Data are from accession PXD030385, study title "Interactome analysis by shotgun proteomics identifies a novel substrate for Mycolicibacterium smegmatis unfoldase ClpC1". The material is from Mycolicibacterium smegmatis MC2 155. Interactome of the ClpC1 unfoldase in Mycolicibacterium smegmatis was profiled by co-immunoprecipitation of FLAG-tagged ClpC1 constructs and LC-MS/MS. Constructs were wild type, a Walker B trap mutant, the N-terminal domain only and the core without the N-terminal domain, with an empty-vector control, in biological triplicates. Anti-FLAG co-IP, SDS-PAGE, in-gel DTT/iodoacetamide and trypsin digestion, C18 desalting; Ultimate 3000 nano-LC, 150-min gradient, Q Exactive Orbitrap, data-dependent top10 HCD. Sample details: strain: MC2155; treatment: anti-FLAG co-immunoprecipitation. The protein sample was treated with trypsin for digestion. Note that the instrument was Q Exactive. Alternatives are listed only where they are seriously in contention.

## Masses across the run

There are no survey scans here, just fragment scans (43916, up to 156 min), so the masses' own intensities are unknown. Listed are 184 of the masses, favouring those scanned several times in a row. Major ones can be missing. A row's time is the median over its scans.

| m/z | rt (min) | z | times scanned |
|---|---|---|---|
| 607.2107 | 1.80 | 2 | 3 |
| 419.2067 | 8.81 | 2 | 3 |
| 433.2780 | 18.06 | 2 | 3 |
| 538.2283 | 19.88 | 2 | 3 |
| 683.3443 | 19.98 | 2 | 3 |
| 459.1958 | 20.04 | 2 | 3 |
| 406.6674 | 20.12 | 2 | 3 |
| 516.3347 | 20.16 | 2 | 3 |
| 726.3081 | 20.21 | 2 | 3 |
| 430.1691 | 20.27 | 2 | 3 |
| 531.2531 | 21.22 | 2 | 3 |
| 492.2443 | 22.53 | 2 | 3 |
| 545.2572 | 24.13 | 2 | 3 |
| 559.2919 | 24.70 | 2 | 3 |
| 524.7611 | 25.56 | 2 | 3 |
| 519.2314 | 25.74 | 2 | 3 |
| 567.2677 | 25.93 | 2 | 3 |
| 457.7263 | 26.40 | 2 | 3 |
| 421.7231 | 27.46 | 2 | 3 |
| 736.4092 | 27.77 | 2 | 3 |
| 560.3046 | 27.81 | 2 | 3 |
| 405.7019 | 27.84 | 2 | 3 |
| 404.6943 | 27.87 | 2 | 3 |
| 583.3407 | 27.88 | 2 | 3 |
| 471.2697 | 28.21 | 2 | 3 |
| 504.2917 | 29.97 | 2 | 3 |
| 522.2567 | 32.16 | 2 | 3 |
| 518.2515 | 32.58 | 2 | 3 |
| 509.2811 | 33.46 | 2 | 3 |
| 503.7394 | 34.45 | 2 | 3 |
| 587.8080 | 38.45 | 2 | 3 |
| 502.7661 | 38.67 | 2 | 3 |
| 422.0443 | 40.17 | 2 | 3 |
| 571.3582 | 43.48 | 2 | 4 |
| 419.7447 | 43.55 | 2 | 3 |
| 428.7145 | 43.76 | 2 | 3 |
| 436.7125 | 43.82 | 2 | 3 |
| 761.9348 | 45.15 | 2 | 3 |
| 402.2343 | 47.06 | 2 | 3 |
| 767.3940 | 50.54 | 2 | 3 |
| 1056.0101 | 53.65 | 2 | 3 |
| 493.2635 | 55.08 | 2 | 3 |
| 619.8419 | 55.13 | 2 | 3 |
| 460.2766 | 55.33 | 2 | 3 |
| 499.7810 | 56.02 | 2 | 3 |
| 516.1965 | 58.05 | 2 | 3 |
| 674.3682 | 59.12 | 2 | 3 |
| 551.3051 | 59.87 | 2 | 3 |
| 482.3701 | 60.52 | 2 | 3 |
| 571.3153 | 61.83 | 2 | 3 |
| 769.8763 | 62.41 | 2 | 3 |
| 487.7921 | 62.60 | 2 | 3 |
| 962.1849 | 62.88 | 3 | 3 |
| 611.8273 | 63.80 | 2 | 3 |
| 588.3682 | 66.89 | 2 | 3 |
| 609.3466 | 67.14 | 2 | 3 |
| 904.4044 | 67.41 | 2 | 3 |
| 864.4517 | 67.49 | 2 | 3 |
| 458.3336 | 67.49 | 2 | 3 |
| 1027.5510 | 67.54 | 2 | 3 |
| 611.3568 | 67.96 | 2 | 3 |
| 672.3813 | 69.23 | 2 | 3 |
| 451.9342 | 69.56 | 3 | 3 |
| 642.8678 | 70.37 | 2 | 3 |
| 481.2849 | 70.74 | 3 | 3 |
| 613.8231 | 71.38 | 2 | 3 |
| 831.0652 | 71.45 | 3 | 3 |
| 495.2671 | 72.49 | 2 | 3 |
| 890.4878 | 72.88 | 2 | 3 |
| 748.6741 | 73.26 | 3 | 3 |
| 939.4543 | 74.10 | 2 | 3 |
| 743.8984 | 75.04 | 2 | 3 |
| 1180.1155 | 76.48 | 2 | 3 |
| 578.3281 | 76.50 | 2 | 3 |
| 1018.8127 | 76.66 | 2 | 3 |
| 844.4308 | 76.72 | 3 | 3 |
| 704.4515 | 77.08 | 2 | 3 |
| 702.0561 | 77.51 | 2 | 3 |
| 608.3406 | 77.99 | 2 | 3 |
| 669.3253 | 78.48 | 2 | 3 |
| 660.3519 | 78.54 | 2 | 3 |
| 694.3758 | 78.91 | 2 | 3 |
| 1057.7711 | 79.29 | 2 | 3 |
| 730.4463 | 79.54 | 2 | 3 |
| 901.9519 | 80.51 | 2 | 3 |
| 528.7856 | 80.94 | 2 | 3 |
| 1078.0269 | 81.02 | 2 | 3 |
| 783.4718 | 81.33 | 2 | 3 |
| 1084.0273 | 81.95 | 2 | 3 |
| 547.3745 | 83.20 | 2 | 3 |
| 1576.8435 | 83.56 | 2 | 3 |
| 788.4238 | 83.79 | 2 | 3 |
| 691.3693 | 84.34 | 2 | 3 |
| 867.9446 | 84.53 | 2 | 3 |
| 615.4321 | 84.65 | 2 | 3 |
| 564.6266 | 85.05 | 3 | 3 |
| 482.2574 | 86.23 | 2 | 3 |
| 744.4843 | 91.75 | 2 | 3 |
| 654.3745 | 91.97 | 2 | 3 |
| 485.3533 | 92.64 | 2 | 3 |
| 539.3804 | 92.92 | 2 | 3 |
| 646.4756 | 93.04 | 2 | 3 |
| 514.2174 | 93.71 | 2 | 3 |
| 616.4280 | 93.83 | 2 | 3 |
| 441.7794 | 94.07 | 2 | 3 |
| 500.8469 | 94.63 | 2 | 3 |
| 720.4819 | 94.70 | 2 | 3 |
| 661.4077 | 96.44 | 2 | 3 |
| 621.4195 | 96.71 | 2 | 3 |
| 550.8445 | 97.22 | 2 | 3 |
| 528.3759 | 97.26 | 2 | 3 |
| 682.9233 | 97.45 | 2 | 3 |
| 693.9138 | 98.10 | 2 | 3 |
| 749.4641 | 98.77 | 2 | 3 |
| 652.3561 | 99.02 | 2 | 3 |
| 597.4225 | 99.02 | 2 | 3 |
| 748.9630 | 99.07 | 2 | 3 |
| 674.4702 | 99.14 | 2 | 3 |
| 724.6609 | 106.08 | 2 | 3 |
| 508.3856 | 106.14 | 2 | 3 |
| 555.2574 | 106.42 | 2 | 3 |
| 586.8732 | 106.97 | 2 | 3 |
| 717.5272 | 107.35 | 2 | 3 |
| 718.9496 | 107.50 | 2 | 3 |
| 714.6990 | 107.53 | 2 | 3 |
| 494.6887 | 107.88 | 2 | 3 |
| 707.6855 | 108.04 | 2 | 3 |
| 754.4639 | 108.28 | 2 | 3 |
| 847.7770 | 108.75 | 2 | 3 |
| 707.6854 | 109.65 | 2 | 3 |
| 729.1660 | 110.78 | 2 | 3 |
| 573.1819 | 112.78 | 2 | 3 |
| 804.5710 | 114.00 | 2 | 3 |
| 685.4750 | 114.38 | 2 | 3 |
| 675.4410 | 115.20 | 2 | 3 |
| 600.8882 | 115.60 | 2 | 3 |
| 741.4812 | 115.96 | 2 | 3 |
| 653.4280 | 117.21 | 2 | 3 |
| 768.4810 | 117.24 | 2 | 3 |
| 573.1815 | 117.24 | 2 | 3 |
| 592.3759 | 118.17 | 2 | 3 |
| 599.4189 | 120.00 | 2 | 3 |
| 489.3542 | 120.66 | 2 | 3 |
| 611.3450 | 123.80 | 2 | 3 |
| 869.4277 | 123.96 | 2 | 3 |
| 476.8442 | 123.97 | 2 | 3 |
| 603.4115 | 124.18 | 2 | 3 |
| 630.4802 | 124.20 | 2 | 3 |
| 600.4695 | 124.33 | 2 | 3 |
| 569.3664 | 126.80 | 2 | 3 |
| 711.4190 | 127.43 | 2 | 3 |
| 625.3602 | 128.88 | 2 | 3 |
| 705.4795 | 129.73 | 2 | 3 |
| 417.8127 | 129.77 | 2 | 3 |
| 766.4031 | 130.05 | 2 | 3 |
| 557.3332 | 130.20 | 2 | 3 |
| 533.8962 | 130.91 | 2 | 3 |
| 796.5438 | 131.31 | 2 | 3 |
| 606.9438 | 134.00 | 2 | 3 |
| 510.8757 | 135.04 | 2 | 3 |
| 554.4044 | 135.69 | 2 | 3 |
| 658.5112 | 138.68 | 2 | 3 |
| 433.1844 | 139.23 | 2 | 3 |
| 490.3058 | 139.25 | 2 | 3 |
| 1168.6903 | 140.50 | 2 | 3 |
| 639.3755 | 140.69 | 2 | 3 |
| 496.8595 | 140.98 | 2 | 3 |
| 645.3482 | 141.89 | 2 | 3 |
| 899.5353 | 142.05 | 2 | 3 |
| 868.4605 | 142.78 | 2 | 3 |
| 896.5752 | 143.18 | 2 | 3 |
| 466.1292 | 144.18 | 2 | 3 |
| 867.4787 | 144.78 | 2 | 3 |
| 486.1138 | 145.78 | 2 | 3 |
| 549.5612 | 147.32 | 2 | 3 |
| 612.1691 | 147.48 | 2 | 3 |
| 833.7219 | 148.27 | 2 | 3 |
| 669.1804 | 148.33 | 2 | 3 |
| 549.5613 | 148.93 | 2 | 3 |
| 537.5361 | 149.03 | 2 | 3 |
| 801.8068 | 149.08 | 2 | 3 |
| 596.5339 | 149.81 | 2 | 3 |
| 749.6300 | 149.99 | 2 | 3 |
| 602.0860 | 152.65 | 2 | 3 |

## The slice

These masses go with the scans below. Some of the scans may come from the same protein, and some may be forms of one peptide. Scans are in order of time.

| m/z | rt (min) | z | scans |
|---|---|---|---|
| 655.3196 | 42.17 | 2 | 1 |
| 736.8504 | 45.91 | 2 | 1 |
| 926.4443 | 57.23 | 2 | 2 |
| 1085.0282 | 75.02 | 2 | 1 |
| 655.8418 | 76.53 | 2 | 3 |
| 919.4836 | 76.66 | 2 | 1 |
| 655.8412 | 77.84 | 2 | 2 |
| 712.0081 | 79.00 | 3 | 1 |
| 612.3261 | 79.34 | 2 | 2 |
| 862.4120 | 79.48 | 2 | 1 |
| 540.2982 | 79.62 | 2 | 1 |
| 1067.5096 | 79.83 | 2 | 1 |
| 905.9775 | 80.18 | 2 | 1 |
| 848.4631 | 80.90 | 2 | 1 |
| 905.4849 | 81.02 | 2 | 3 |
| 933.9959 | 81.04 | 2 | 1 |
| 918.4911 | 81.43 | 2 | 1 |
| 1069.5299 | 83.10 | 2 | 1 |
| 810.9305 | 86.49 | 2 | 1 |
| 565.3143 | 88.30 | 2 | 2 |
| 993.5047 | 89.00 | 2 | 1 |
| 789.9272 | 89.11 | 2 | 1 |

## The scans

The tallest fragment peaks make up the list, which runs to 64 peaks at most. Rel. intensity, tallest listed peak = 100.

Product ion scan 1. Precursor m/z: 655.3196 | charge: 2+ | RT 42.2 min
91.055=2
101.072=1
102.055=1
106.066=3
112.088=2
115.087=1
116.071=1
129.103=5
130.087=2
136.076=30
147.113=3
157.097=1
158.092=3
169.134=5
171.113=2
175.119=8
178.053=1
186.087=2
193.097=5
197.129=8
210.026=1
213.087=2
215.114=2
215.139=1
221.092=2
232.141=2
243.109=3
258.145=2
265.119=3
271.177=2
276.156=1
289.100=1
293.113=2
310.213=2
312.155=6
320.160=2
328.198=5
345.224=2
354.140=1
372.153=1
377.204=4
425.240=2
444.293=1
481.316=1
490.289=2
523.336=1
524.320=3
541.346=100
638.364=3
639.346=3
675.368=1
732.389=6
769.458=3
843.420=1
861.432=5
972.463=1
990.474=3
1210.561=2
First choice: VGYEEGGQLTEK
Confidence: 99%
Peak labels: 147.113 [y1+], 276.156 [y2+], 377.204 [y3+], 490.289 [y4+], 675.368 [y6+], 732.389 [y7+], 861.432 [y8+], 990.474 [y9+], 1210.561 [y11+], 157.097 [b2+], 320.160 [b3+], 130.087 [y1-NH3+], 258.145 [y2-H2O+], 843.420 [y8-H2O+], 972.463 [y9-H2O+], 129.103 [a2+], 243.109 [internal-GGQ], 372.153 [internal-EGGQ], 101.072 [immonium Q], 102.055 [immonium E], 136.076 [immonium Y]

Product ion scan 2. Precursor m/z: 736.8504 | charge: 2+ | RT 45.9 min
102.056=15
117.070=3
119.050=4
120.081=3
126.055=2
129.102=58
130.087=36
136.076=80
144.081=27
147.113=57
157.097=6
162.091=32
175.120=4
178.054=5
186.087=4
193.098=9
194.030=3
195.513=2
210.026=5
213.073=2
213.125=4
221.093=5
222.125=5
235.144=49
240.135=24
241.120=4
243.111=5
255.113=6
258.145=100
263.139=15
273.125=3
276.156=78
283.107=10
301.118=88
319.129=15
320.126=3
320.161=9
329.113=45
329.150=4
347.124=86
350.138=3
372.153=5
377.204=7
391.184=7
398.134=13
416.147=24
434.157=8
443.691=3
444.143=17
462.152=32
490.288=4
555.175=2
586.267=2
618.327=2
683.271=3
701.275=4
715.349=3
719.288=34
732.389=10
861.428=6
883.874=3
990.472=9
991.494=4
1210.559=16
Compared with scan 1, the neutral mass is about 163.06 Da heavier. Recurring here: that scan's y1+, y2+, y3+, y4+, y7+, y8+, y9+ and y11+. Moved by the same mass: that scan's b2+ to 320.161 (b3+ here).
First choice: YVGYEEGGQLTEK
Confidence: 99%
Peak labels: 147.113 [y1+], 276.156 [y2+], 377.204 [y3+], 490.288 [y4+], 732.389 [y7+], 861.428 [y8+], 990.472 [y9+], 1210.559 [y11+], 263.139 [b2+], 320.161 [b3+], 129.102 [y1-H2O+], 130.087 [y1-NH3+], 258.145 [y2-H2O+], 235.144 [a2+], 157.097 [internal-VG], 186.087 [internal-GQ], 193.098 [internal-GY-CO], 221.093 [internal-GY], 243.111 [internal-GGQ], 372.153 [internal-EGGQ], 102.056 [immonium E], 136.076 [immonium Y]

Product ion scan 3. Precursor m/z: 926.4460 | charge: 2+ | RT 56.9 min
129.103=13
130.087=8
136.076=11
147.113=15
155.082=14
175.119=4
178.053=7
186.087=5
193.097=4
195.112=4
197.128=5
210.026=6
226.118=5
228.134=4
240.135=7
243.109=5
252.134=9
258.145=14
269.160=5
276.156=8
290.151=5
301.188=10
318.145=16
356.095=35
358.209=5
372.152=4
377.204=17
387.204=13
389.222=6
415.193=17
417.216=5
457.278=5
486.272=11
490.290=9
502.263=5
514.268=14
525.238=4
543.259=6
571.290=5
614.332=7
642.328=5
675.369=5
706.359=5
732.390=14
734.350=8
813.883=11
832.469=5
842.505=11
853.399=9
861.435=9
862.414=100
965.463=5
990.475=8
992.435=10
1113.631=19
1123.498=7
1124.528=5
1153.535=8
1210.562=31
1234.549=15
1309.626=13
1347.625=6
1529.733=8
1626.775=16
Against scan 2, the neutral mass is about 379.19 Da heavier. Shared peaks include that scan's y1+, y2+, y3+, y4+, y7+, y8+, y9+ and y11+. Shifted by that mass: that scan's b2+ to 642.328 (b7+ here).
First choice: GAPPGYVGYEEGGQLTEK
Confidence: 99%
Peak labels: 147.113 [y1+], 276.156 [y2+], 377.204 [y3+], 490.290 [y4+], 675.369 [y6+], 732.390 [y7+], 861.435 [y8+], 990.475 [y9+], 1153.535 [y10+], 1210.562 [y11+], 1309.626 [y12+], 1529.733 [y14+], 1626.775 [y15+], 813.883 [y15++], 226.118 [b3+], 543.259 [b6+], 642.328 [b7+], 862.414 [b9+], 1234.549 [b13+], 129.103 [y1-H2O+], 130.087 [y1-NH3+], 258.145 [y2-H2O+], 853.399 [y16-H2O++], 614.332 [a7+], 155.082 [internal-PG], 186.087 [internal-GQ], 195.112 [internal-PP], 243.109 [internal-GGQ], 252.134 [internal-PPG], 318.145 [internal-PGY], 372.152 [internal-EGGQ], 417.216 [internal-PGYV], 514.268 [internal-PPGYV], 571.290 [internal-PPGYVG], 136.076 [immonium Y]

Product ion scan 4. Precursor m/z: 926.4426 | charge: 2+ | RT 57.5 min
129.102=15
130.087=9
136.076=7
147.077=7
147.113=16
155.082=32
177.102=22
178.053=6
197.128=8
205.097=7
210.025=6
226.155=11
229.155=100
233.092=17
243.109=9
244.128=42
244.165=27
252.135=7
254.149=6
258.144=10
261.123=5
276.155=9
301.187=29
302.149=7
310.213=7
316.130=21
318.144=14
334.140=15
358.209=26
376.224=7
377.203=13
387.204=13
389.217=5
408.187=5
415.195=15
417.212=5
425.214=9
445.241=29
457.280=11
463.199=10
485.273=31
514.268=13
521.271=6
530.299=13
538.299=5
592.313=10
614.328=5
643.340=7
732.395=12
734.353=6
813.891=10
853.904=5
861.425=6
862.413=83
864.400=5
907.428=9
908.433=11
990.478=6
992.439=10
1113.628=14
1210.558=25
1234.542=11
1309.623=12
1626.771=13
Same precursor as scan 3. Shared peaks include scan 3's y3+, y7+, y8+, y9+, y11+, y12+, y15+ and y15++.
First choice: GAPPGYVGYEEGGQLTEK
Confidence: 99%
Peak labels: 147.113 [y1+], 276.155 [y2+], 377.203 [y3+], 732.395 [y7+], 861.425 [y8+], 990.478 [y9+], 1210.558 [y11+], 1309.623 [y12+], 1626.771 [y15+], 813.891 [y15++], 862.413 [b9+], 1234.542 [b13+], 129.102 [y1-H2O+], 130.087 [y1-NH3+], 258.144 [y2-H2O+], 853.904 [y16-NH3++], 243.109 [internal-GGQ], 252.135 [internal-PPG], 318.144 [internal-PGY], 417.212 [internal-PGYV], 514.268 [internal-PPGYV], 136.076 [immonium Y]

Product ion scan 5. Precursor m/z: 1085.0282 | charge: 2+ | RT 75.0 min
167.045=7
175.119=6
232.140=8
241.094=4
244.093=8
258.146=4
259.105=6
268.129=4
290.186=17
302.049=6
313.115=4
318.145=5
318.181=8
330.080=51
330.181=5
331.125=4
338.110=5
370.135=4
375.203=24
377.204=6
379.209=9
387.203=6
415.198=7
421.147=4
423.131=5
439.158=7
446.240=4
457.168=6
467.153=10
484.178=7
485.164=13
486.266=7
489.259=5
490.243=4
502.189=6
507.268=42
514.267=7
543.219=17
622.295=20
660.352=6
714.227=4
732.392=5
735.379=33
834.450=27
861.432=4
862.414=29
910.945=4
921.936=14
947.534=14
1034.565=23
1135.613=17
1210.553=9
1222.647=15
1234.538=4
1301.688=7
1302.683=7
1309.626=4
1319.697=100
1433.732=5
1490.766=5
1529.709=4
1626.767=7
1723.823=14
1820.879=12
Against scan 3, this peptide measures about 317.16 Da heavier. Recurring here: that scan's y3+, y7+, y8+, y11+, y12+, y14+ and y15+.
First choice: (cam)-LFGAPPGYVGYEEGGQLTEK
Confidence: 70%
Not ruled out: none of these - 30%
Peak labels: 377.204 [y3+], 732.392 [y7+], 861.432 [y8+], 1210.553 [y11+], 1309.626 [y12+], 1529.709 [y14+], 1626.767 [y15+], 1723.823 [y16+], 862.414 [y16++], 318.181 [b2+], 375.203 [b3+], 446.240 [b4+], 258.146 [y2-H2O+], 290.186 [a2+]

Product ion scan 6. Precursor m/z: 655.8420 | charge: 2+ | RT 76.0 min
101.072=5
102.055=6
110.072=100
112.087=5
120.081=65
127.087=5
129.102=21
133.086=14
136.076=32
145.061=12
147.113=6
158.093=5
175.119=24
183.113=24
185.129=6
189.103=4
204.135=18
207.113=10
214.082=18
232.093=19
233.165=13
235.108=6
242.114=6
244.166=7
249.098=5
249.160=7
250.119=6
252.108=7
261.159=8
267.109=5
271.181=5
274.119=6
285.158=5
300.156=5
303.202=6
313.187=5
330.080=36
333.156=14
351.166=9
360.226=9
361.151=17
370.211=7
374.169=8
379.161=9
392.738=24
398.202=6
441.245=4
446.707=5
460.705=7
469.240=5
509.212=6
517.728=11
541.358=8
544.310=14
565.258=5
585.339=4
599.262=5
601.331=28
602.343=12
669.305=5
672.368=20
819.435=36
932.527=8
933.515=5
First choice: SGSFIFAGPSGVGK
Confidence: 99%
Peak labels: 147.113 [y1+], 204.135 [y2+], 303.202 [y3+], 360.226 [y4+], 544.310 [y6+], 601.331 [y7+], 672.368 [y8+], 819.435 [y9+], 932.527 [y10+], 145.061 [b2+], 232.093 [b3+], 379.161 [b4+], 129.102 [y1-H2O+], 214.082 [b3-H2O+], 361.151 [b4-H2O+], 351.166 [a4+], 242.114 [internal-GPS], 398.202 [internal-PSGVG], 120.081 [immonium F]

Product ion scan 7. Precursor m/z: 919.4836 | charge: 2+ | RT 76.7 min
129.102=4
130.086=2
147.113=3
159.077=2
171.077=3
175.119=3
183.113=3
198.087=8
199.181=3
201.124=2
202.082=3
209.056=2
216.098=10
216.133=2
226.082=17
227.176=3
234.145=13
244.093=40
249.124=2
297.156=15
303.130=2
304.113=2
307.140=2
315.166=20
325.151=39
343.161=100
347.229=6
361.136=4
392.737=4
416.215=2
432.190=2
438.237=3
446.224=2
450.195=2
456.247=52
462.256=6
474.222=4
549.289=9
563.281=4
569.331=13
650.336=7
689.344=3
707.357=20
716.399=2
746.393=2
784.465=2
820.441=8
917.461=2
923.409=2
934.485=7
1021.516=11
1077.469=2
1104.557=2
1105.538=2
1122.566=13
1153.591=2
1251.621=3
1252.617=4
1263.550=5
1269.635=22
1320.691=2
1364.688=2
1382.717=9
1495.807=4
First choice: (fo)-NTVLIFTSNLGTSDISK
Confidence: 90%
Peak labels: 147.113 [y1+], 234.145 [y2+], 347.229 [y3+], 462.256 [y4+], 549.289 [y5+], 650.336 [y6+], 707.357 [y7+], 820.441 [y8+], 934.485 [y9+], 1021.516 [y10+], 1122.566 [y11+], 1269.635 [y12+], 1382.717 [y13+], 1495.807 [y14+], 244.093 [b2+], 343.161 [b3+], 456.247 [b4+], 569.331 [b5+], 716.399 [b6+], 129.102 [y1-H2O+], 130.086 [y1-NH3+], 216.133 [y2-H2O+], 689.344 [y7-H2O+], 917.461 [y9-NH3+], 1104.557 [y11-H2O+], 1105.538 [y11-NH3+], 1251.621 [y12-H2O+], 1252.617 [y12-NH3+], 226.082 [b2-H2O+], 325.151 [b3-H2O+], 438.237 [b4-H2O+], 216.098 [a2+], 315.166 [a3+], 159.077 [internal-GT], 183.113 [internal-TV-H2O], 199.181 [internal-LI-CO], 201.124 [internal-TV], 202.082 [internal-SN], 227.176 [internal-LI], 249.124 [internal-FT], 303.130 [internal-TSN], 304.113 [internal-TSD], 361.136 [internal-GTSD], 416.215 [internal-TSNL], 450.195 [internal-FTSN]

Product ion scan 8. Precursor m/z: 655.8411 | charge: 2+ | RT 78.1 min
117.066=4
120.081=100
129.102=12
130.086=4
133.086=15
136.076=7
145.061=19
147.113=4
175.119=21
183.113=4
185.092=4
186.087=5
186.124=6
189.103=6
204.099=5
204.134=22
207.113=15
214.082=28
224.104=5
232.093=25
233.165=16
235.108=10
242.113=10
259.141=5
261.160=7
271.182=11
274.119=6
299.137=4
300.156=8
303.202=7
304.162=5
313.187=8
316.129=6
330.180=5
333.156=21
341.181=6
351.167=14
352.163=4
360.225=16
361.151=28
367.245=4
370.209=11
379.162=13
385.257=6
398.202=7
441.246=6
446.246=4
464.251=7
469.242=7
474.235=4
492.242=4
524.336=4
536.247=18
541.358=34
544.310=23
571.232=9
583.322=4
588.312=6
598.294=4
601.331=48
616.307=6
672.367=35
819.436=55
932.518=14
Same precursor as scan 6, but 2 min later. Shared peaks include scan 6's y2+, y3+, y4+, y6+, y7+, y8+, y9+ and y10+.
First choice: SGSFIFAGPSGVGK
Confidence: 99%
Peak labels: 147.113 [y1+], 204.134 [y2+], 303.202 [y3+], 360.225 [y4+], 544.310 [y6+], 601.331 [y7+], 672.367 [y8+], 819.436 [y9+], 932.518 [y10+], 145.061 [b2+], 232.093 [b3+], 379.162 [b4+], 492.242 [b5+], 129.102 [y1-H2O+], 130.086 [y1-NH3+], 186.124 [y2-H2O+], 583.322 [y7-H2O+], 214.082 [b3-H2O+], 361.151 [b4-H2O+], 474.235 [b5-H2O+], 117.066 [a2+], 204.099 [a3+], 351.167 [a4+], 464.251 [a5+], 185.092 [internal-PS], 207.113 [internal-SF-CO], 224.104 [internal-GPS-H2O], 233.165 [internal-FI-CO], 235.108 [internal-SF], 242.113 [internal-GPS], 261.160 [internal-FI], 299.137 [internal-GPSG], 341.181 [internal-PSGV], 398.202 [internal-PSGVG], 120.081 [immonium F]

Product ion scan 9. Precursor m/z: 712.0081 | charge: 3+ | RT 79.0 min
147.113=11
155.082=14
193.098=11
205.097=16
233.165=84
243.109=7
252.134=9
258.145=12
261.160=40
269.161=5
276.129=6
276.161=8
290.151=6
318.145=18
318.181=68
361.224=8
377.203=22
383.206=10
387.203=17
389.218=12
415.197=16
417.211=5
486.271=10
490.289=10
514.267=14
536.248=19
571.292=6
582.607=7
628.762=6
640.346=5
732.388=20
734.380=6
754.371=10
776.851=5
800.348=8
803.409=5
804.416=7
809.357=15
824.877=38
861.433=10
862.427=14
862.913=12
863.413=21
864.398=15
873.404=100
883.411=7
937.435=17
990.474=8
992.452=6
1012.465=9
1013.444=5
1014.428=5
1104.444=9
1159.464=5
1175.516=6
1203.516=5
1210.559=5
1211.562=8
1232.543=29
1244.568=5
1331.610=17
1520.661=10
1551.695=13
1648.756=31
Against scan 3, the neutral mass is about 282.13 Da heavier. Recurring here: scan 3's y1+, y3+, y4+, y7+ and y8+.
First choice: LFGAPPGYVGYEEGGQLTEK, carrying a sodium ion in place of a proton (+21.982 Da) at an undetermined site
Confidence: 90%
Peak labels: 147.113 [y1+], 377.203 [y3+], 490.289 [y4+], 732.388 [y7+], 861.433 [y8+], 1012.465 [y9+], 1175.516 [y10+], 1232.543 [y11+], 1331.610 [y12+], 1551.695 [y14+], 1648.756 [y15+], 824.877 [y15++], 873.404 [y16++], 937.435 [y18++], 261.160 [b2+], 318.181 [b3+], 389.218 [b4+], 486.271 [b5+], 640.346 [b7+], 803.409 [b8+], 258.145 [y2-H2O+], 864.398 [y16-H2O++], 233.165 [a2+], 361.224 [a4+], 155.082 [internal-PG], 205.097 [internal-FG], 243.109 [internal-GGQ], 252.134 [internal-PPG], 318.145 [internal-PGY], 415.197 [internal-PPGY], 417.211 [internal-PGYV], 514.267 [internal-PPGYV], 571.292 [internal-PPGYVG]

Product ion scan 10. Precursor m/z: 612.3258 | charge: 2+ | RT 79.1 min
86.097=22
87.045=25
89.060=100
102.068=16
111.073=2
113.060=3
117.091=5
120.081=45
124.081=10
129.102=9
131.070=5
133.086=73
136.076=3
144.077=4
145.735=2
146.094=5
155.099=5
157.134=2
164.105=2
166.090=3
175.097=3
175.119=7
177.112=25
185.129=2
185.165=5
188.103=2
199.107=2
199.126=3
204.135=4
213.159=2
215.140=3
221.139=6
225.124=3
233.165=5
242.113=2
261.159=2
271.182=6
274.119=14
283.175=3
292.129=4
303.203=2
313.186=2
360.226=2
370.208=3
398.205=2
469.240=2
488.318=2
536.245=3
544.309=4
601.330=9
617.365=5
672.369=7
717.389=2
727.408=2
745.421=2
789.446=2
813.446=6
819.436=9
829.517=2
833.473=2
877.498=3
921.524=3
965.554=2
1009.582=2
Relative to scan 8, this peptide measures about 87.03 Da lighter. The peaks in common include that scan's y2+, y3+, y4+, y6+, y7+, y8+ and y9+. Moved by the same mass: scan 8's b4+ to 292.129 (b3+ here).
First choice: GSFIFAGPSGVGK
Confidence: 98%
Peak labels: 204.135 [y2+], 303.203 [y3+], 360.226 [y4+], 544.309 [y6+], 601.330 [y7+], 672.369 [y8+], 819.436 [y9+], 292.129 [b3+], 129.102 [y1-H2O+], 274.119 [b3-H2O+], 242.113 [internal-GPS], 398.205 [internal-PSGVG], 86.097 [immonium L/I], 120.081 [immonium F]

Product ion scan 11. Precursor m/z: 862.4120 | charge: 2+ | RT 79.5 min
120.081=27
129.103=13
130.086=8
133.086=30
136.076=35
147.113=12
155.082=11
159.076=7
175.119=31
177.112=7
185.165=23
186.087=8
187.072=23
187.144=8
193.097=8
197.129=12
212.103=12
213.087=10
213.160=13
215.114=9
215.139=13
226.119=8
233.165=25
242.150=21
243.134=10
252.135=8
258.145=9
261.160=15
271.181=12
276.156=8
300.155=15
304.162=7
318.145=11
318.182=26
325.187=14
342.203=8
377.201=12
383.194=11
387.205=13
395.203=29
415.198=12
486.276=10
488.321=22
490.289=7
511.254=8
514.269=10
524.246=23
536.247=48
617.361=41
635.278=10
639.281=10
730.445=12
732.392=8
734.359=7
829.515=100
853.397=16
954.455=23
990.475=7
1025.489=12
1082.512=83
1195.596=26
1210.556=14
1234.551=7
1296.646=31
Relative to scan 4, this peptide measures about 128.06 Da lighter. Shared peaks include that scan's y1+, y2+, y3+, y7+, y9+ and y11+. Shifted by that mass: scan 4's b9+ to 734.359 (b7+ here).
First choice: PPGYVGYEEGGQLTEK
Confidence: 98%
Peak labels: 147.113 [y1+], 276.156 [y2+], 377.201 [y3+], 490.289 [y4+], 732.392 [y7+], 990.475 [y9+], 1210.556 [y11+], 252.135 [b3+], 415.198 [b4+], 514.269 [b5+], 734.359 [b7+], 1234.551 [b12+], 129.103 [y1-H2O+], 130.086 [y1-NH3+], 258.145 [y2-H2O+], 387.205 [a4+], 486.276 [a5+], 853.397 [parent-H2O++], 136.076 [immonium Y]

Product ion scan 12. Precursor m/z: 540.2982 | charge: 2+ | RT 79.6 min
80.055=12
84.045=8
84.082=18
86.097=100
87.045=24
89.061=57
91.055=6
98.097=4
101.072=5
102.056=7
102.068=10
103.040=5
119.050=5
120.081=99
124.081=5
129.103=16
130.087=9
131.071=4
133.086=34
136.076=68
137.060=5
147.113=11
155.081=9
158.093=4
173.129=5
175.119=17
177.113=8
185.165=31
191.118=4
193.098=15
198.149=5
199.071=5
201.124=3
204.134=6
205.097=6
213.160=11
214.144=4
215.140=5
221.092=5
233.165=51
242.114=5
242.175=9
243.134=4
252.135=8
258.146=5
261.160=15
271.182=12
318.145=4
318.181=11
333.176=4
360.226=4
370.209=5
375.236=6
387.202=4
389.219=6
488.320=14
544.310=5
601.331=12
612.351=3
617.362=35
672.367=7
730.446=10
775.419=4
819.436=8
Compared with scan 10, this peptide measures about 144.06 Da lighter. Recurring here: that scan's y2+, y4+, y6+, y7+, y8+ and y9+.
First choice: FIFAGPSGVGK
Confidence: 95%
Peak labels: 147.113 [y1+], 204.134 [y2+], 360.226 [y4+], 544.310 [y6+], 601.331 [y7+], 672.367 [y8+], 819.436 [y9+], 261.160 [b2+], 129.103 [y1-H2O+], 130.087 [y1-NH3+], 233.165 [a2+], 242.114 [internal-GPS], 389.219 [internal-IFAG], 84.082 [immonium K-NH3], 86.097 [immonium L/I], 120.081 [immonium F]

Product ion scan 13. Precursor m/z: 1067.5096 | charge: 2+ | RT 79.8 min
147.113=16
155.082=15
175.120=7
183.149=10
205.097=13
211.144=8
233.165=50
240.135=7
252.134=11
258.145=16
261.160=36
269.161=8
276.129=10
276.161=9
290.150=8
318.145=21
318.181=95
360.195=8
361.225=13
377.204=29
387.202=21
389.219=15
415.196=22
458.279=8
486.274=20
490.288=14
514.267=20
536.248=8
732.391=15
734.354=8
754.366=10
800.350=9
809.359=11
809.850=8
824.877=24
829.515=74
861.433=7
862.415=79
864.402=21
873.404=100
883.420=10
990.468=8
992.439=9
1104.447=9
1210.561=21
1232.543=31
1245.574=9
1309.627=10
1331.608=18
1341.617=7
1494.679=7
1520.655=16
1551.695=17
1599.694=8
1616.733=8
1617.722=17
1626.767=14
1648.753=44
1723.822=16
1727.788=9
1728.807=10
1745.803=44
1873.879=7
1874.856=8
Same neutral mass as scan 9, at another charge. The peaks in common include scan 9's y7+, y8+, y11+, y12+, y14+, y15+, y15++ and y16++.
First choice: LFGAPPGYVGYEEGGQLTEK with a sodium ion in place of a proton (+21.982 Da); the site is not settled
Confidence: 90%
Peak labels: 147.113 [y1+], 377.204 [y3+], 490.288 [y4+], 732.391 [y7+], 861.433 [y8+], 1232.543 [y11+], 1331.608 [y12+], 1494.679 [y13+], 1551.695 [y14+], 1648.753 [y15+], 824.877 [y15++], 1745.803 [y16+], 873.404 [y16++], 261.160 [b2+], 318.181 [b3+], 389.219 [b4+], 486.274 [b5+], 258.145 [y2-H2O+], 1727.788 [y16-H2O+], 864.402 [y16-H2O++], 233.165 [a2+], 361.225 [a4+], 458.279 [a5+], 155.082 [internal-PG], 205.097 [internal-FG], 252.134 [internal-PPG], 318.145 [internal-PGY], 415.196 [internal-PPGY], 514.267 [internal-PPGYV]

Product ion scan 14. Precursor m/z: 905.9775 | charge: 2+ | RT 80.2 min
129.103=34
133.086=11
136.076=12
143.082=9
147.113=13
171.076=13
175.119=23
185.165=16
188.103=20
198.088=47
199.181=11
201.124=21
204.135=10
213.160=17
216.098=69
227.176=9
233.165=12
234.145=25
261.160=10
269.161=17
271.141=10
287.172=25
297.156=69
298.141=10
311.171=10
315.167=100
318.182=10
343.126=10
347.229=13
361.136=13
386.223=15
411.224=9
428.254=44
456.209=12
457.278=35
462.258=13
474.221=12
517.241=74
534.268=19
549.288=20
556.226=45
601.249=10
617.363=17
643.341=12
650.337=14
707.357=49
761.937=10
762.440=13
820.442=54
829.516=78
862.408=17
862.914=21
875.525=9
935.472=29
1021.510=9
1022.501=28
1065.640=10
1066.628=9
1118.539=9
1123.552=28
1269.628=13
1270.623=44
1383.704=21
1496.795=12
Relative to scan 7, the neutral mass is about 27.01 Da lighter. Shared peaks include scan 7's y1+, y2+, y3+, y4+, y5+, y6+, y7+ and y8+.
First choice: NTVLIFTSN(deam)LGTSDISK
Confidence: 99%
Peak labels: 147.113 [y1+], 234.145 [y2+], 347.229 [y3+], 462.258 [y4+], 549.288 [y5+], 650.337 [y6+], 707.357 [y7+], 820.442 [y8+], 935.472 [y9+], 1022.501 [y10+], 1123.552 [y11+], 1270.623 [y12+], 1383.704 [y13+], 1496.795 [y14+], 216.098 [b2+], 315.167 [b3+], 428.254 [b4+], 129.103 [y1-H2O+], 198.088 [b2-H2O+], 297.156 [b3-H2O+], 298.141 [b3-NH3+], 411.224 [b4-NH3+], 188.103 [a2+], 287.172 [a3+], 185.165 [internal-VL-CO], 199.181 [internal-LI-CO], 201.124 [internal-TV], 213.160 [internal-VL], 227.176 [internal-LI], 233.165 [internal-IF-CO], 261.160 [internal-IF], 361.136 [internal-GTSD]

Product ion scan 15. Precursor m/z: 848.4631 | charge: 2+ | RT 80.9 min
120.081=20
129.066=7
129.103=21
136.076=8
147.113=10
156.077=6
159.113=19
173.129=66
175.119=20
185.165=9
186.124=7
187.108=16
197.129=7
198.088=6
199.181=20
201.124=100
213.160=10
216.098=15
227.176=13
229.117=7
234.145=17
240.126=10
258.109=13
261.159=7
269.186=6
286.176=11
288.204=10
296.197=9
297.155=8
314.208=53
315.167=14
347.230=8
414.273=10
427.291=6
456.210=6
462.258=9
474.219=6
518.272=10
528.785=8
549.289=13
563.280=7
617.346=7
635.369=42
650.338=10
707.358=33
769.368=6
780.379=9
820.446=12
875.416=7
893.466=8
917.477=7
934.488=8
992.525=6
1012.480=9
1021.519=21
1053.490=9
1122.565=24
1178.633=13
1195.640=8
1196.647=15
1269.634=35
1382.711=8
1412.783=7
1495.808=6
Against scan 14, this peptide measures about 115.03 Da lighter. Shared peaks include that scan's y1+, y2+, y3+, y4+, y5+, y6+, y7+ and y8+.
First choice: TVLIFTSNLGTSDISK
Confidence: 99%
Peak labels: 147.113 [y1+], 234.145 [y2+], 347.230 [y3+], 462.258 [y4+], 549.289 [y5+], 650.338 [y6+], 707.358 [y7+], 820.446 [y8+], 934.488 [y9+], 1021.519 [y10+], 1122.565 [y11+], 1269.634 [y12+], 1382.711 [y13+], 1495.808 [y14+], 201.124 [b2+], 314.208 [b3+], 427.291 [b4+], 129.103 [y1-H2O+], 296.197 [b3-H2O+], 173.129 [a2+], 185.165 [internal-VL-CO], 199.181 [internal-LI-CO], 213.160 [internal-VL], 227.176 [internal-LI], 229.117 [internal-DI], 261.159 [internal-IF], 297.155 [internal-SNL-H2O], 315.167 [internal-SNL], 120.081 [immonium F]

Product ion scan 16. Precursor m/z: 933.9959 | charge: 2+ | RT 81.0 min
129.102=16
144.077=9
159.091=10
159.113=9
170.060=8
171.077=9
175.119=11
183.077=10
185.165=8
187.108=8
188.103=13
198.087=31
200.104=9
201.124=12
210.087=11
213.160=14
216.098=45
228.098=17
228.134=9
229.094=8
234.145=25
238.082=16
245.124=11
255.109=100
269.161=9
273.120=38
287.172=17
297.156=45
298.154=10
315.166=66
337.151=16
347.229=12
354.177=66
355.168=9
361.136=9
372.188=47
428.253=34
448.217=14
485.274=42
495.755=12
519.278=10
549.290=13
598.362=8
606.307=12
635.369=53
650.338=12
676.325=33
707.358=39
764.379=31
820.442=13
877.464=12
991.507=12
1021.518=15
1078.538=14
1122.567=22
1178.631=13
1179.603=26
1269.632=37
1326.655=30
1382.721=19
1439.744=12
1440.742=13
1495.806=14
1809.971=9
Compared with scan 7, the neutral mass is about 29.02 Da heavier. Recurring here: scan 7's y6+, y7+, y8+, y10+, y11+, y12+, y13+ and y14+. Moved by the same mass: scan 7's b2+ to 273.120, b3+ to 372.188, b4+ to 485.274, b5+ to 598.362.
First choice: (cam)-NTVLIFTSNLGTSDISK
Confidence: 70%
Not ruled out: none of these - 30%
Peak labels: 234.145 [y2+], 347.229 [y3+], 549.290 [y5+], 650.338 [y6+], 707.358 [y7+], 820.442 [y8+], 1021.518 [y10+], 1122.567 [y11+], 1269.632 [y12+], 1382.721 [y13+], 1495.806 [y14+], 273.120 [b2+], 372.188 [b3+], 485.274 [b4+], 598.362 [b5+], 129.102 [y1-H2O+], 255.109 [b2-H2O+], 354.177 [b3-H2O+], 144.077 [a1+], 245.124 [a2+], 185.165 [internal-VL-CO], 201.124 [internal-TV], 213.160 [internal-VL], 228.134 [internal-NL], 297.156 [internal-SNL-H2O], 315.166 [internal-SNL], 361.136 [internal-GTSD]

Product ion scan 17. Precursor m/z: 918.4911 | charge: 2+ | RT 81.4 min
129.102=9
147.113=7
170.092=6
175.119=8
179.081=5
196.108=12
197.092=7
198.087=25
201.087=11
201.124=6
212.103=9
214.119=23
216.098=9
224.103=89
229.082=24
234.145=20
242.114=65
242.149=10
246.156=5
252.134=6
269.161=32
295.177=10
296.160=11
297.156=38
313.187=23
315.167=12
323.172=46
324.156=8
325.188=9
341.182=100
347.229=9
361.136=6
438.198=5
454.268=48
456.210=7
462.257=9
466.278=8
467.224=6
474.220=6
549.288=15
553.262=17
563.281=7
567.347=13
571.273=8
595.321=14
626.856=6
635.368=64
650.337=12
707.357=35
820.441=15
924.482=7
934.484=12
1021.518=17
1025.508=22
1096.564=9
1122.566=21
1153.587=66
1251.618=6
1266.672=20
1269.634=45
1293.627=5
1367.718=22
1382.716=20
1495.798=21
Compared with scan 7, the neutral mass is about 1.99 Da lighter. Recurring here: that scan's y7+, y8+, y9+, y10+, y11+, y12+, y13+ and y14+. Moved by the same mass: scan 7's b2+ to 242.114, b3+ to 341.182, b4+ to 454.268, b5+ to 567.347.
First choice: (+26)-NTVLIFTSNLGTSDISK
Confidence: 90%
Peak labels: 147.113 [y1+], 234.145 [y2+], 347.229 [y3+], 462.257 [y4+], 549.288 [y5+], 650.337 [y6+], 707.357 [y7+], 820.441 [y8+], 934.484 [y9+], 1021.518 [y10+], 1122.566 [y11+], 1269.634 [y12+], 1382.716 [y13+], 1495.798 [y14+], 242.114 [b2+], 341.182 [b3+], 454.268 [b4+], 567.347 [b5+], 129.102 [y1-H2O+], 1251.618 [y12-H2O+], 224.103 [b2-H2O+], 323.172 [b3-H2O+], 324.156 [b3-NH3+], 214.119 [a2+], 313.187 [a3+], 201.124 [internal-TV], 297.156 [internal-SNL-H2O], 315.167 [internal-SNL], 361.136 [internal-GTSD]

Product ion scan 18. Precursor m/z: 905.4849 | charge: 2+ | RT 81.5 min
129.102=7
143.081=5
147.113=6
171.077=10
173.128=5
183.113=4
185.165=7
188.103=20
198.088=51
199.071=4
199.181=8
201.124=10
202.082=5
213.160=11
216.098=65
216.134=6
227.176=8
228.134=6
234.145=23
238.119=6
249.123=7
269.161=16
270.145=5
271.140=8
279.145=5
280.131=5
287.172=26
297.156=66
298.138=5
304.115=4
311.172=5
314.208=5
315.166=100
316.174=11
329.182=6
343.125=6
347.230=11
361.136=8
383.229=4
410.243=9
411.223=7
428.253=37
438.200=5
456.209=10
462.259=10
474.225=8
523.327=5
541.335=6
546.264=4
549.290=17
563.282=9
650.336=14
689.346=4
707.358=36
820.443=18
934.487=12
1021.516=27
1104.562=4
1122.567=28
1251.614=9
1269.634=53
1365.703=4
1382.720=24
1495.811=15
Against scan 14, this peptide measures about 0.99 Da lighter. Shared peaks include scan 14's y1+, y2+, y3+, y4+, y5+, y6+, y7+ and y8+. Shifted by that mass: that scan's y9+ to 934.487, y10+ to 1021.516, y11+ to 1122.567, y12+ to 1269.634, y13+ to 1382.720.
First choice: NTVLIFTSNLGTSDISK
Confidence: 99%
Peak labels: 147.113 [y1+], 234.145 [y2+], 347.230 [y3+], 462.259 [y4+], 549.290 [y5+], 650.336 [y6+], 707.358 [y7+], 820.443 [y8+], 934.487 [y9+], 1021.516 [y10+], 1122.567 [y11+], 1269.634 [y12+], 1382.720 [y13+], 1495.811 [y14+], 216.098 [b2+], 315.166 [b3+], 428.253 [b4+], 541.335 [b5+], 129.102 [y1-H2O+], 216.134 [y2-H2O+], 689.346 [y7-H2O+], 1104.562 [y11-H2O+], 1251.614 [y12-H2O+], 1365.703 [y13-NH3+], 198.088 [b2-H2O+], 199.071 [b2-NH3+], 297.156 [b3-H2O+], 298.138 [b3-NH3+], 410.243 [b4-H2O+], 411.223 [b4-NH3+], 523.327 [b5-H2O+], 188.103 [a2+], 287.172 [a3+], 173.128 [internal-TV-CO], 183.113 [internal-TV-H2O], 185.165 [internal-VL-CO], 199.181 [internal-LI-CO], 201.124 [internal-TV], 202.082 [internal-SN], 213.160 [internal-VL], 227.176 [internal-LI], 228.134 [internal-NL], 249.123 [internal-FT], 304.115 [internal-TSD], 314.208 [internal-TVL], 361.136 [internal-GTSD]

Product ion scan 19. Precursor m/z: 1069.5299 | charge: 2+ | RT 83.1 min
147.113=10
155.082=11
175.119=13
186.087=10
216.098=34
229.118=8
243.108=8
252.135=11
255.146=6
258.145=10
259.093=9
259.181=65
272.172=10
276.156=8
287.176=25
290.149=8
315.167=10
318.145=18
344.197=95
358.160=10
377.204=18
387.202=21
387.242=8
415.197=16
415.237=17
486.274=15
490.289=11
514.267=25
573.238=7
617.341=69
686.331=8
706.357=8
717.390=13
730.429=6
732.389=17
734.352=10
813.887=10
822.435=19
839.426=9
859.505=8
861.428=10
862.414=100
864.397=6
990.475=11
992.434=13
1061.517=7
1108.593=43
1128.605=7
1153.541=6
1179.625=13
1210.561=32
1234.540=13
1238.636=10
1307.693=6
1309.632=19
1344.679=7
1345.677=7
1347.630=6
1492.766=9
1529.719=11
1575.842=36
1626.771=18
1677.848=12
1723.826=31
Compared with scan 13, this peptide measures about 4.04 Da heavier. Shared peaks include that scan's y1+, y3+, y4+, y7+ and y8+.
First choice: (+26)-LFGAPPGYVGYEEGGQLTEK
Confidence: 85%
Not ruled out: none of these - 15%
Peak labels: 147.113 [y1+], 276.156 [y2+], 377.204 [y3+], 490.289 [y4+], 732.389 [y7+], 861.428 [y8+], 990.475 [y9+], 1153.541 [y10+], 1210.561 [y11+], 1309.632 [y12+], 1529.719 [y14+], 1626.771 [y15+], 813.887 [y15++], 1723.826 [y16+], 862.414 [y16++], 287.176 [b2+], 344.197 [b3+], 415.237 [b4+], 258.145 [y2-H2O+], 259.181 [a2+], 387.242 [a4+], 155.082 [internal-PG], 186.087 [internal-GQ], 243.108 [internal-GGQ], 252.135 [internal-PPG], 259.093 [internal-EE], 318.145 [internal-PGY], 415.197 [internal-PPGY], 514.267 [internal-PPGYV]

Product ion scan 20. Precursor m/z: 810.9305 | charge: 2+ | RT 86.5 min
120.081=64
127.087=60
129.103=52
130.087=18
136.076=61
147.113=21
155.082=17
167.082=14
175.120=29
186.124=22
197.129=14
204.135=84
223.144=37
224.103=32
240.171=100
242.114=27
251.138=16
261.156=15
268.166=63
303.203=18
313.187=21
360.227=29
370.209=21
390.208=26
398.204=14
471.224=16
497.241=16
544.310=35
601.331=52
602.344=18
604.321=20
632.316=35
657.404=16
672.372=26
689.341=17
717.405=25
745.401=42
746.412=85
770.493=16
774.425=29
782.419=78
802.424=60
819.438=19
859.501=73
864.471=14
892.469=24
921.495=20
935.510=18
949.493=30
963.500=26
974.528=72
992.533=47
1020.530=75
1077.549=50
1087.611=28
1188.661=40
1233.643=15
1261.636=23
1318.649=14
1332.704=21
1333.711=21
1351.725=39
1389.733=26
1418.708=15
First choice: (cam)-RPSGSFIFAGPSGVGK
Confidence: 40%
Not ruled out: none of these - 60%
Peak labels: 147.113 [y1+], 204.135 [y2+], 303.203 [y3+], 360.227 [y4+], 544.310 [y6+], 601.331 [y7+], 672.372 [y8+], 819.438 [y9+], 689.341 [b6+], 802.424 [b7+], 949.493 [b8+], 1020.530 [b9+], 1077.549 [b10+], 1261.636 [b12+], 1318.649 [b13+], 129.103 [y1-H2O+], 130.087 [y1-NH3+], 186.124 [y2-H2O+], 1389.733 [y15-H2O+], 774.425 [a7+], 921.495 [a8+], 992.533 [a9+], 1233.643 [a12+], 224.103 [internal-PSG-H2O], 242.114 [internal-PSG], 398.204 [internal-PSGVG], 120.081 [immonium F]

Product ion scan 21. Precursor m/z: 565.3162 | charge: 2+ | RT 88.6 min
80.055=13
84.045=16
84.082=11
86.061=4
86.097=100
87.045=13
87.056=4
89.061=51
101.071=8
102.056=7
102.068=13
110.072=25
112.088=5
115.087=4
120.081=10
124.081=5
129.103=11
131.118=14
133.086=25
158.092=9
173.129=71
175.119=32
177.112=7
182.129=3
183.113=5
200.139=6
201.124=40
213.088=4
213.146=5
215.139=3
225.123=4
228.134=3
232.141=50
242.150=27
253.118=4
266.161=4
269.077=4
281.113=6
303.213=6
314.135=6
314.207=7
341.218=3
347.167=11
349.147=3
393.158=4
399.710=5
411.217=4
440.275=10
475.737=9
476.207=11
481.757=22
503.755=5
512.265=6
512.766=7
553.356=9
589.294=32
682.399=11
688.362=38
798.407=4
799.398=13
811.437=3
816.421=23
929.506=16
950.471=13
First choice: SLLQVLEDGR
Confidence: 99%
Peak labels: 175.119 [y1+], 232.141 [y2+], 347.167 [y3+], 476.207 [y4+], 589.294 [y5+], 688.362 [y6+], 816.421 [y7+], 929.506 [y8+], 201.124 [b2+], 314.207 [b3+], 158.092 [y1-NH3+], 798.407 [y7-H2O+], 799.398 [y7-NH3+], 399.710 [y7-H2O++], 183.113 [b2-H2O+], 173.129 [a2+], 200.139 [internal-QV-CO], 228.134 [internal-QV], 242.150 [internal-LQ], 341.218 [internal-LQV], 84.045 [immonium E-H2O], 86.097 [immonium L/I], 101.071 [immonium Q], 102.056 [immonium E], 112.088 [immonium R-NH3]

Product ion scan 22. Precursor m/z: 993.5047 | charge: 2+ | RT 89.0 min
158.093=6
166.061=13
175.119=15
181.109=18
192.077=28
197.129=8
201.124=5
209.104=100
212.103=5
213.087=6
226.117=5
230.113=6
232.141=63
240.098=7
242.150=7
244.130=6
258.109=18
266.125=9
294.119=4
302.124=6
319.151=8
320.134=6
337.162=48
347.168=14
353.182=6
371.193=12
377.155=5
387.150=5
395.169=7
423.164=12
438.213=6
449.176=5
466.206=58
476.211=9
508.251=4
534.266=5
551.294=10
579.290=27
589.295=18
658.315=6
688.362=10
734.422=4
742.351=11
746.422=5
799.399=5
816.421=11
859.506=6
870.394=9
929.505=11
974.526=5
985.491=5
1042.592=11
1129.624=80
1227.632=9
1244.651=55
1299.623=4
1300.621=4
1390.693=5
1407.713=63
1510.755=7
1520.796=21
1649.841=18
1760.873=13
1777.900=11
Against scan 21, this peptide measures about 856.38 Da heavier. The peaks in common include that scan's y1+, y2+, y3+, y4+, y5+, y6+, y7+ and y8+.
First choice: AHQEIYN(deam)SLLQVLEDGR
Confidence: 99%
Peak labels: 175.119 [y1+], 232.141 [y2+], 347.168 [y3+], 476.211 [y4+], 589.295 [y5+], 688.362 [y6+], 816.421 [y7+], 929.505 [y8+], 1042.592 [y9+], 1129.624 [y10+], 1244.651 [y11+], 1407.713 [y12+], 1520.796 [y13+], 1649.841 [y14+], 1777.900 [y15+], 209.104 [b2+], 337.162 [b3+], 466.206 [b4+], 579.290 [b5+], 742.351 [b6+], 158.093 [y1-NH3+], 799.399 [y7-NH3+], 1227.632 [y11-NH3+], 1390.693 [y12-NH3+], 1760.873 [y15-NH3+], 319.151 [b3-H2O+], 320.134 [b3-NH3+], 449.176 [b4-NH3+], 181.109 [a2+], 438.213 [a4+], 551.294 [a5+], 201.124 [internal-SL], 230.113 [internal-QE-CO], 240.098 [internal-QE-H2O], 242.150 [internal-LQ], 258.109 [internal-QE], 266.125 [internal-HQ], 353.182 [internal-QEI-H2O], 371.193 [internal-QEI], 377.155 [internal-HQE-H2O], 395.169 [internal-HQE], 508.251 [internal-HQEI]

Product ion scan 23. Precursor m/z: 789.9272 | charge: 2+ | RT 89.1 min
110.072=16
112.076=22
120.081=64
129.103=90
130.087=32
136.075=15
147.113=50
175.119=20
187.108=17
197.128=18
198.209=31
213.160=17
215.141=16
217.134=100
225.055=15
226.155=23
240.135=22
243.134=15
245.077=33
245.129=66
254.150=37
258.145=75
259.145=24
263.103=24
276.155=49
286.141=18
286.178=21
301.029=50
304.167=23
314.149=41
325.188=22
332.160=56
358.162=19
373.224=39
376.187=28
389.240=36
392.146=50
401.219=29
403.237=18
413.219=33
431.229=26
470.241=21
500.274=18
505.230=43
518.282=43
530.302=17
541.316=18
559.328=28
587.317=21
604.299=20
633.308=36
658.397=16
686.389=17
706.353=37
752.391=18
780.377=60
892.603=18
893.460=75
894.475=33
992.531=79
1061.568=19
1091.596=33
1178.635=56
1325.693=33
First choice: (fo)-KPFSVVLFDEIEK
Confidence: 45%
Not ruled out: K(fo)PFSVVLFDEIEK - 25%; none of these - 30%
Same sequence; the site is what is uncertain.
Peak labels (first sequence): 147.113 [y1+], 276.155 [y2+], 389.240 [y3+], 518.282 [y4+], 633.308 [y5+], 780.377 [y6+], 893.460 [y7+], 992.531 [y8+], 1091.596 [y9+], 1178.635 [y10+], 1325.693 [y11+], 254.150 [b2+], 401.219 [b3+], 587.317 [b5+], 686.389 [b6+], 1061.568 [b9+], 130.087 [y1-NH3+], 258.145 [y2-H2O+], 500.274 [y4-H2O+], 470.241 [b4-H2O+], 129.103 [a1+], 226.155 [a2+], 373.224 [a3+], 559.328 [a5+], 658.397 [a6+], 187.108 [internal-SV], 213.160 [internal-VL], 215.141 [internal-EI-CO], 217.134 [internal-PF-CO], 243.134 [internal-EI], 245.077 [internal-DE], 245.129 [internal-PF], 263.103 [internal-FD], 286.178 [internal-SVV], 314.149 [internal-PFS-H2O], 332.160 [internal-PFS], 358.162 [internal-DEI], 376.187 [internal-LFD], 392.146 [internal-FDE], 431.229 [internal-PFSV], 505.230 [internal-LFDE], 530.302 [internal-PFSVV], 120.081 [immonium F]

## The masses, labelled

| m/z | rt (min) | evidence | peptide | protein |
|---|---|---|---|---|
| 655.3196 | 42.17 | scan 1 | VGYEEGGQLTEK | clpC1 |
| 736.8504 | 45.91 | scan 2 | YVGYEEGGQLTEK | clpC1 |
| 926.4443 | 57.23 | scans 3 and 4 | GAPPGYVGYEEGGQLTEK | clpC1 |
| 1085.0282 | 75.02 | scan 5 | (cam)-LFGAPPGYVGYEEGGQLTEK (uncertain) | clpC1, if the peptide is right |
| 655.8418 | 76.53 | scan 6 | SGSFIFAGPSGVGK | clpC1 |
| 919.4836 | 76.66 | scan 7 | (fo)-NTVLIFTSNLGTSDISK | clpC1 |
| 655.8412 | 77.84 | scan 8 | SGSFIFAGPSGVGK | clpC1 |
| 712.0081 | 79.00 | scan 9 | LFGAPPGYVGYEEGGQLTEK and a sodium ion in place of a proton (+21.982 Da), position not fixed by the fragments | clpC1 |
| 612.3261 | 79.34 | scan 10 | GSFIFAGPSGVGK | clpC1 |
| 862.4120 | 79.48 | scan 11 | PPGYVGYEEGGQLTEK | clpC1 |
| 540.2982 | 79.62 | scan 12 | FIFAGPSGVGK | clpC1 |
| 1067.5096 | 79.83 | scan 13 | LFGAPPGYVGYEEGGQLTEK, carrying a sodium ion in place of a proton (+21.982 Da) at an undetermined site | clpC1 |
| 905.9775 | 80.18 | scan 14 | NTVLIFTSN(deam)LGTSDISK | clpC1 |
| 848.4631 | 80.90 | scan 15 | TVLIFTSNLGTSDISK | clpC1 |
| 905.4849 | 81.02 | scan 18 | NTVLIFTSNLGTSDISK | clpC1 |
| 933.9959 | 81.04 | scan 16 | (cam)-NTVLIFTSNLGTSDISK (uncertain) | clpC1, if the peptide is right |
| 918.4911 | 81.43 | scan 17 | (+26)-NTVLIFTSNLGTSDISK | clpC1 |
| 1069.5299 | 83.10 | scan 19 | (+26)-LFGAPPGYVGYEEGGQLTEK | clpC1 |
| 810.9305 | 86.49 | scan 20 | (cam)-RPSGSFIFAGPSGVGK (only a guess) | clpC1, if the peptide is right |
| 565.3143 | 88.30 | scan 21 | SLLQVLEDGR | clpC1 |
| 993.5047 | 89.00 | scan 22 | AHQEIYN(deam)SLLQVLEDGR | clpC1 |
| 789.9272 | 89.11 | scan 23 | (fo)-KPFSVVLFDEIEK (only a guess) | clpC1, if the peptide is right |

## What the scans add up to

- Scans 1, 2, 3, 4, 6, 7, 8, 9, 10, 11, 12, 13, 14, 15, 17, 18, 19, 21 and 22: 12 peptides of ATP-dependent Clp protease ATP-binding subunit ClpC1 (clpC1, A0R574). These scans cover residues 546-559, 594-613, 630-646 and 659-675 of its 848 residues. Scans 5, 16, 20 and 23 may belong here too.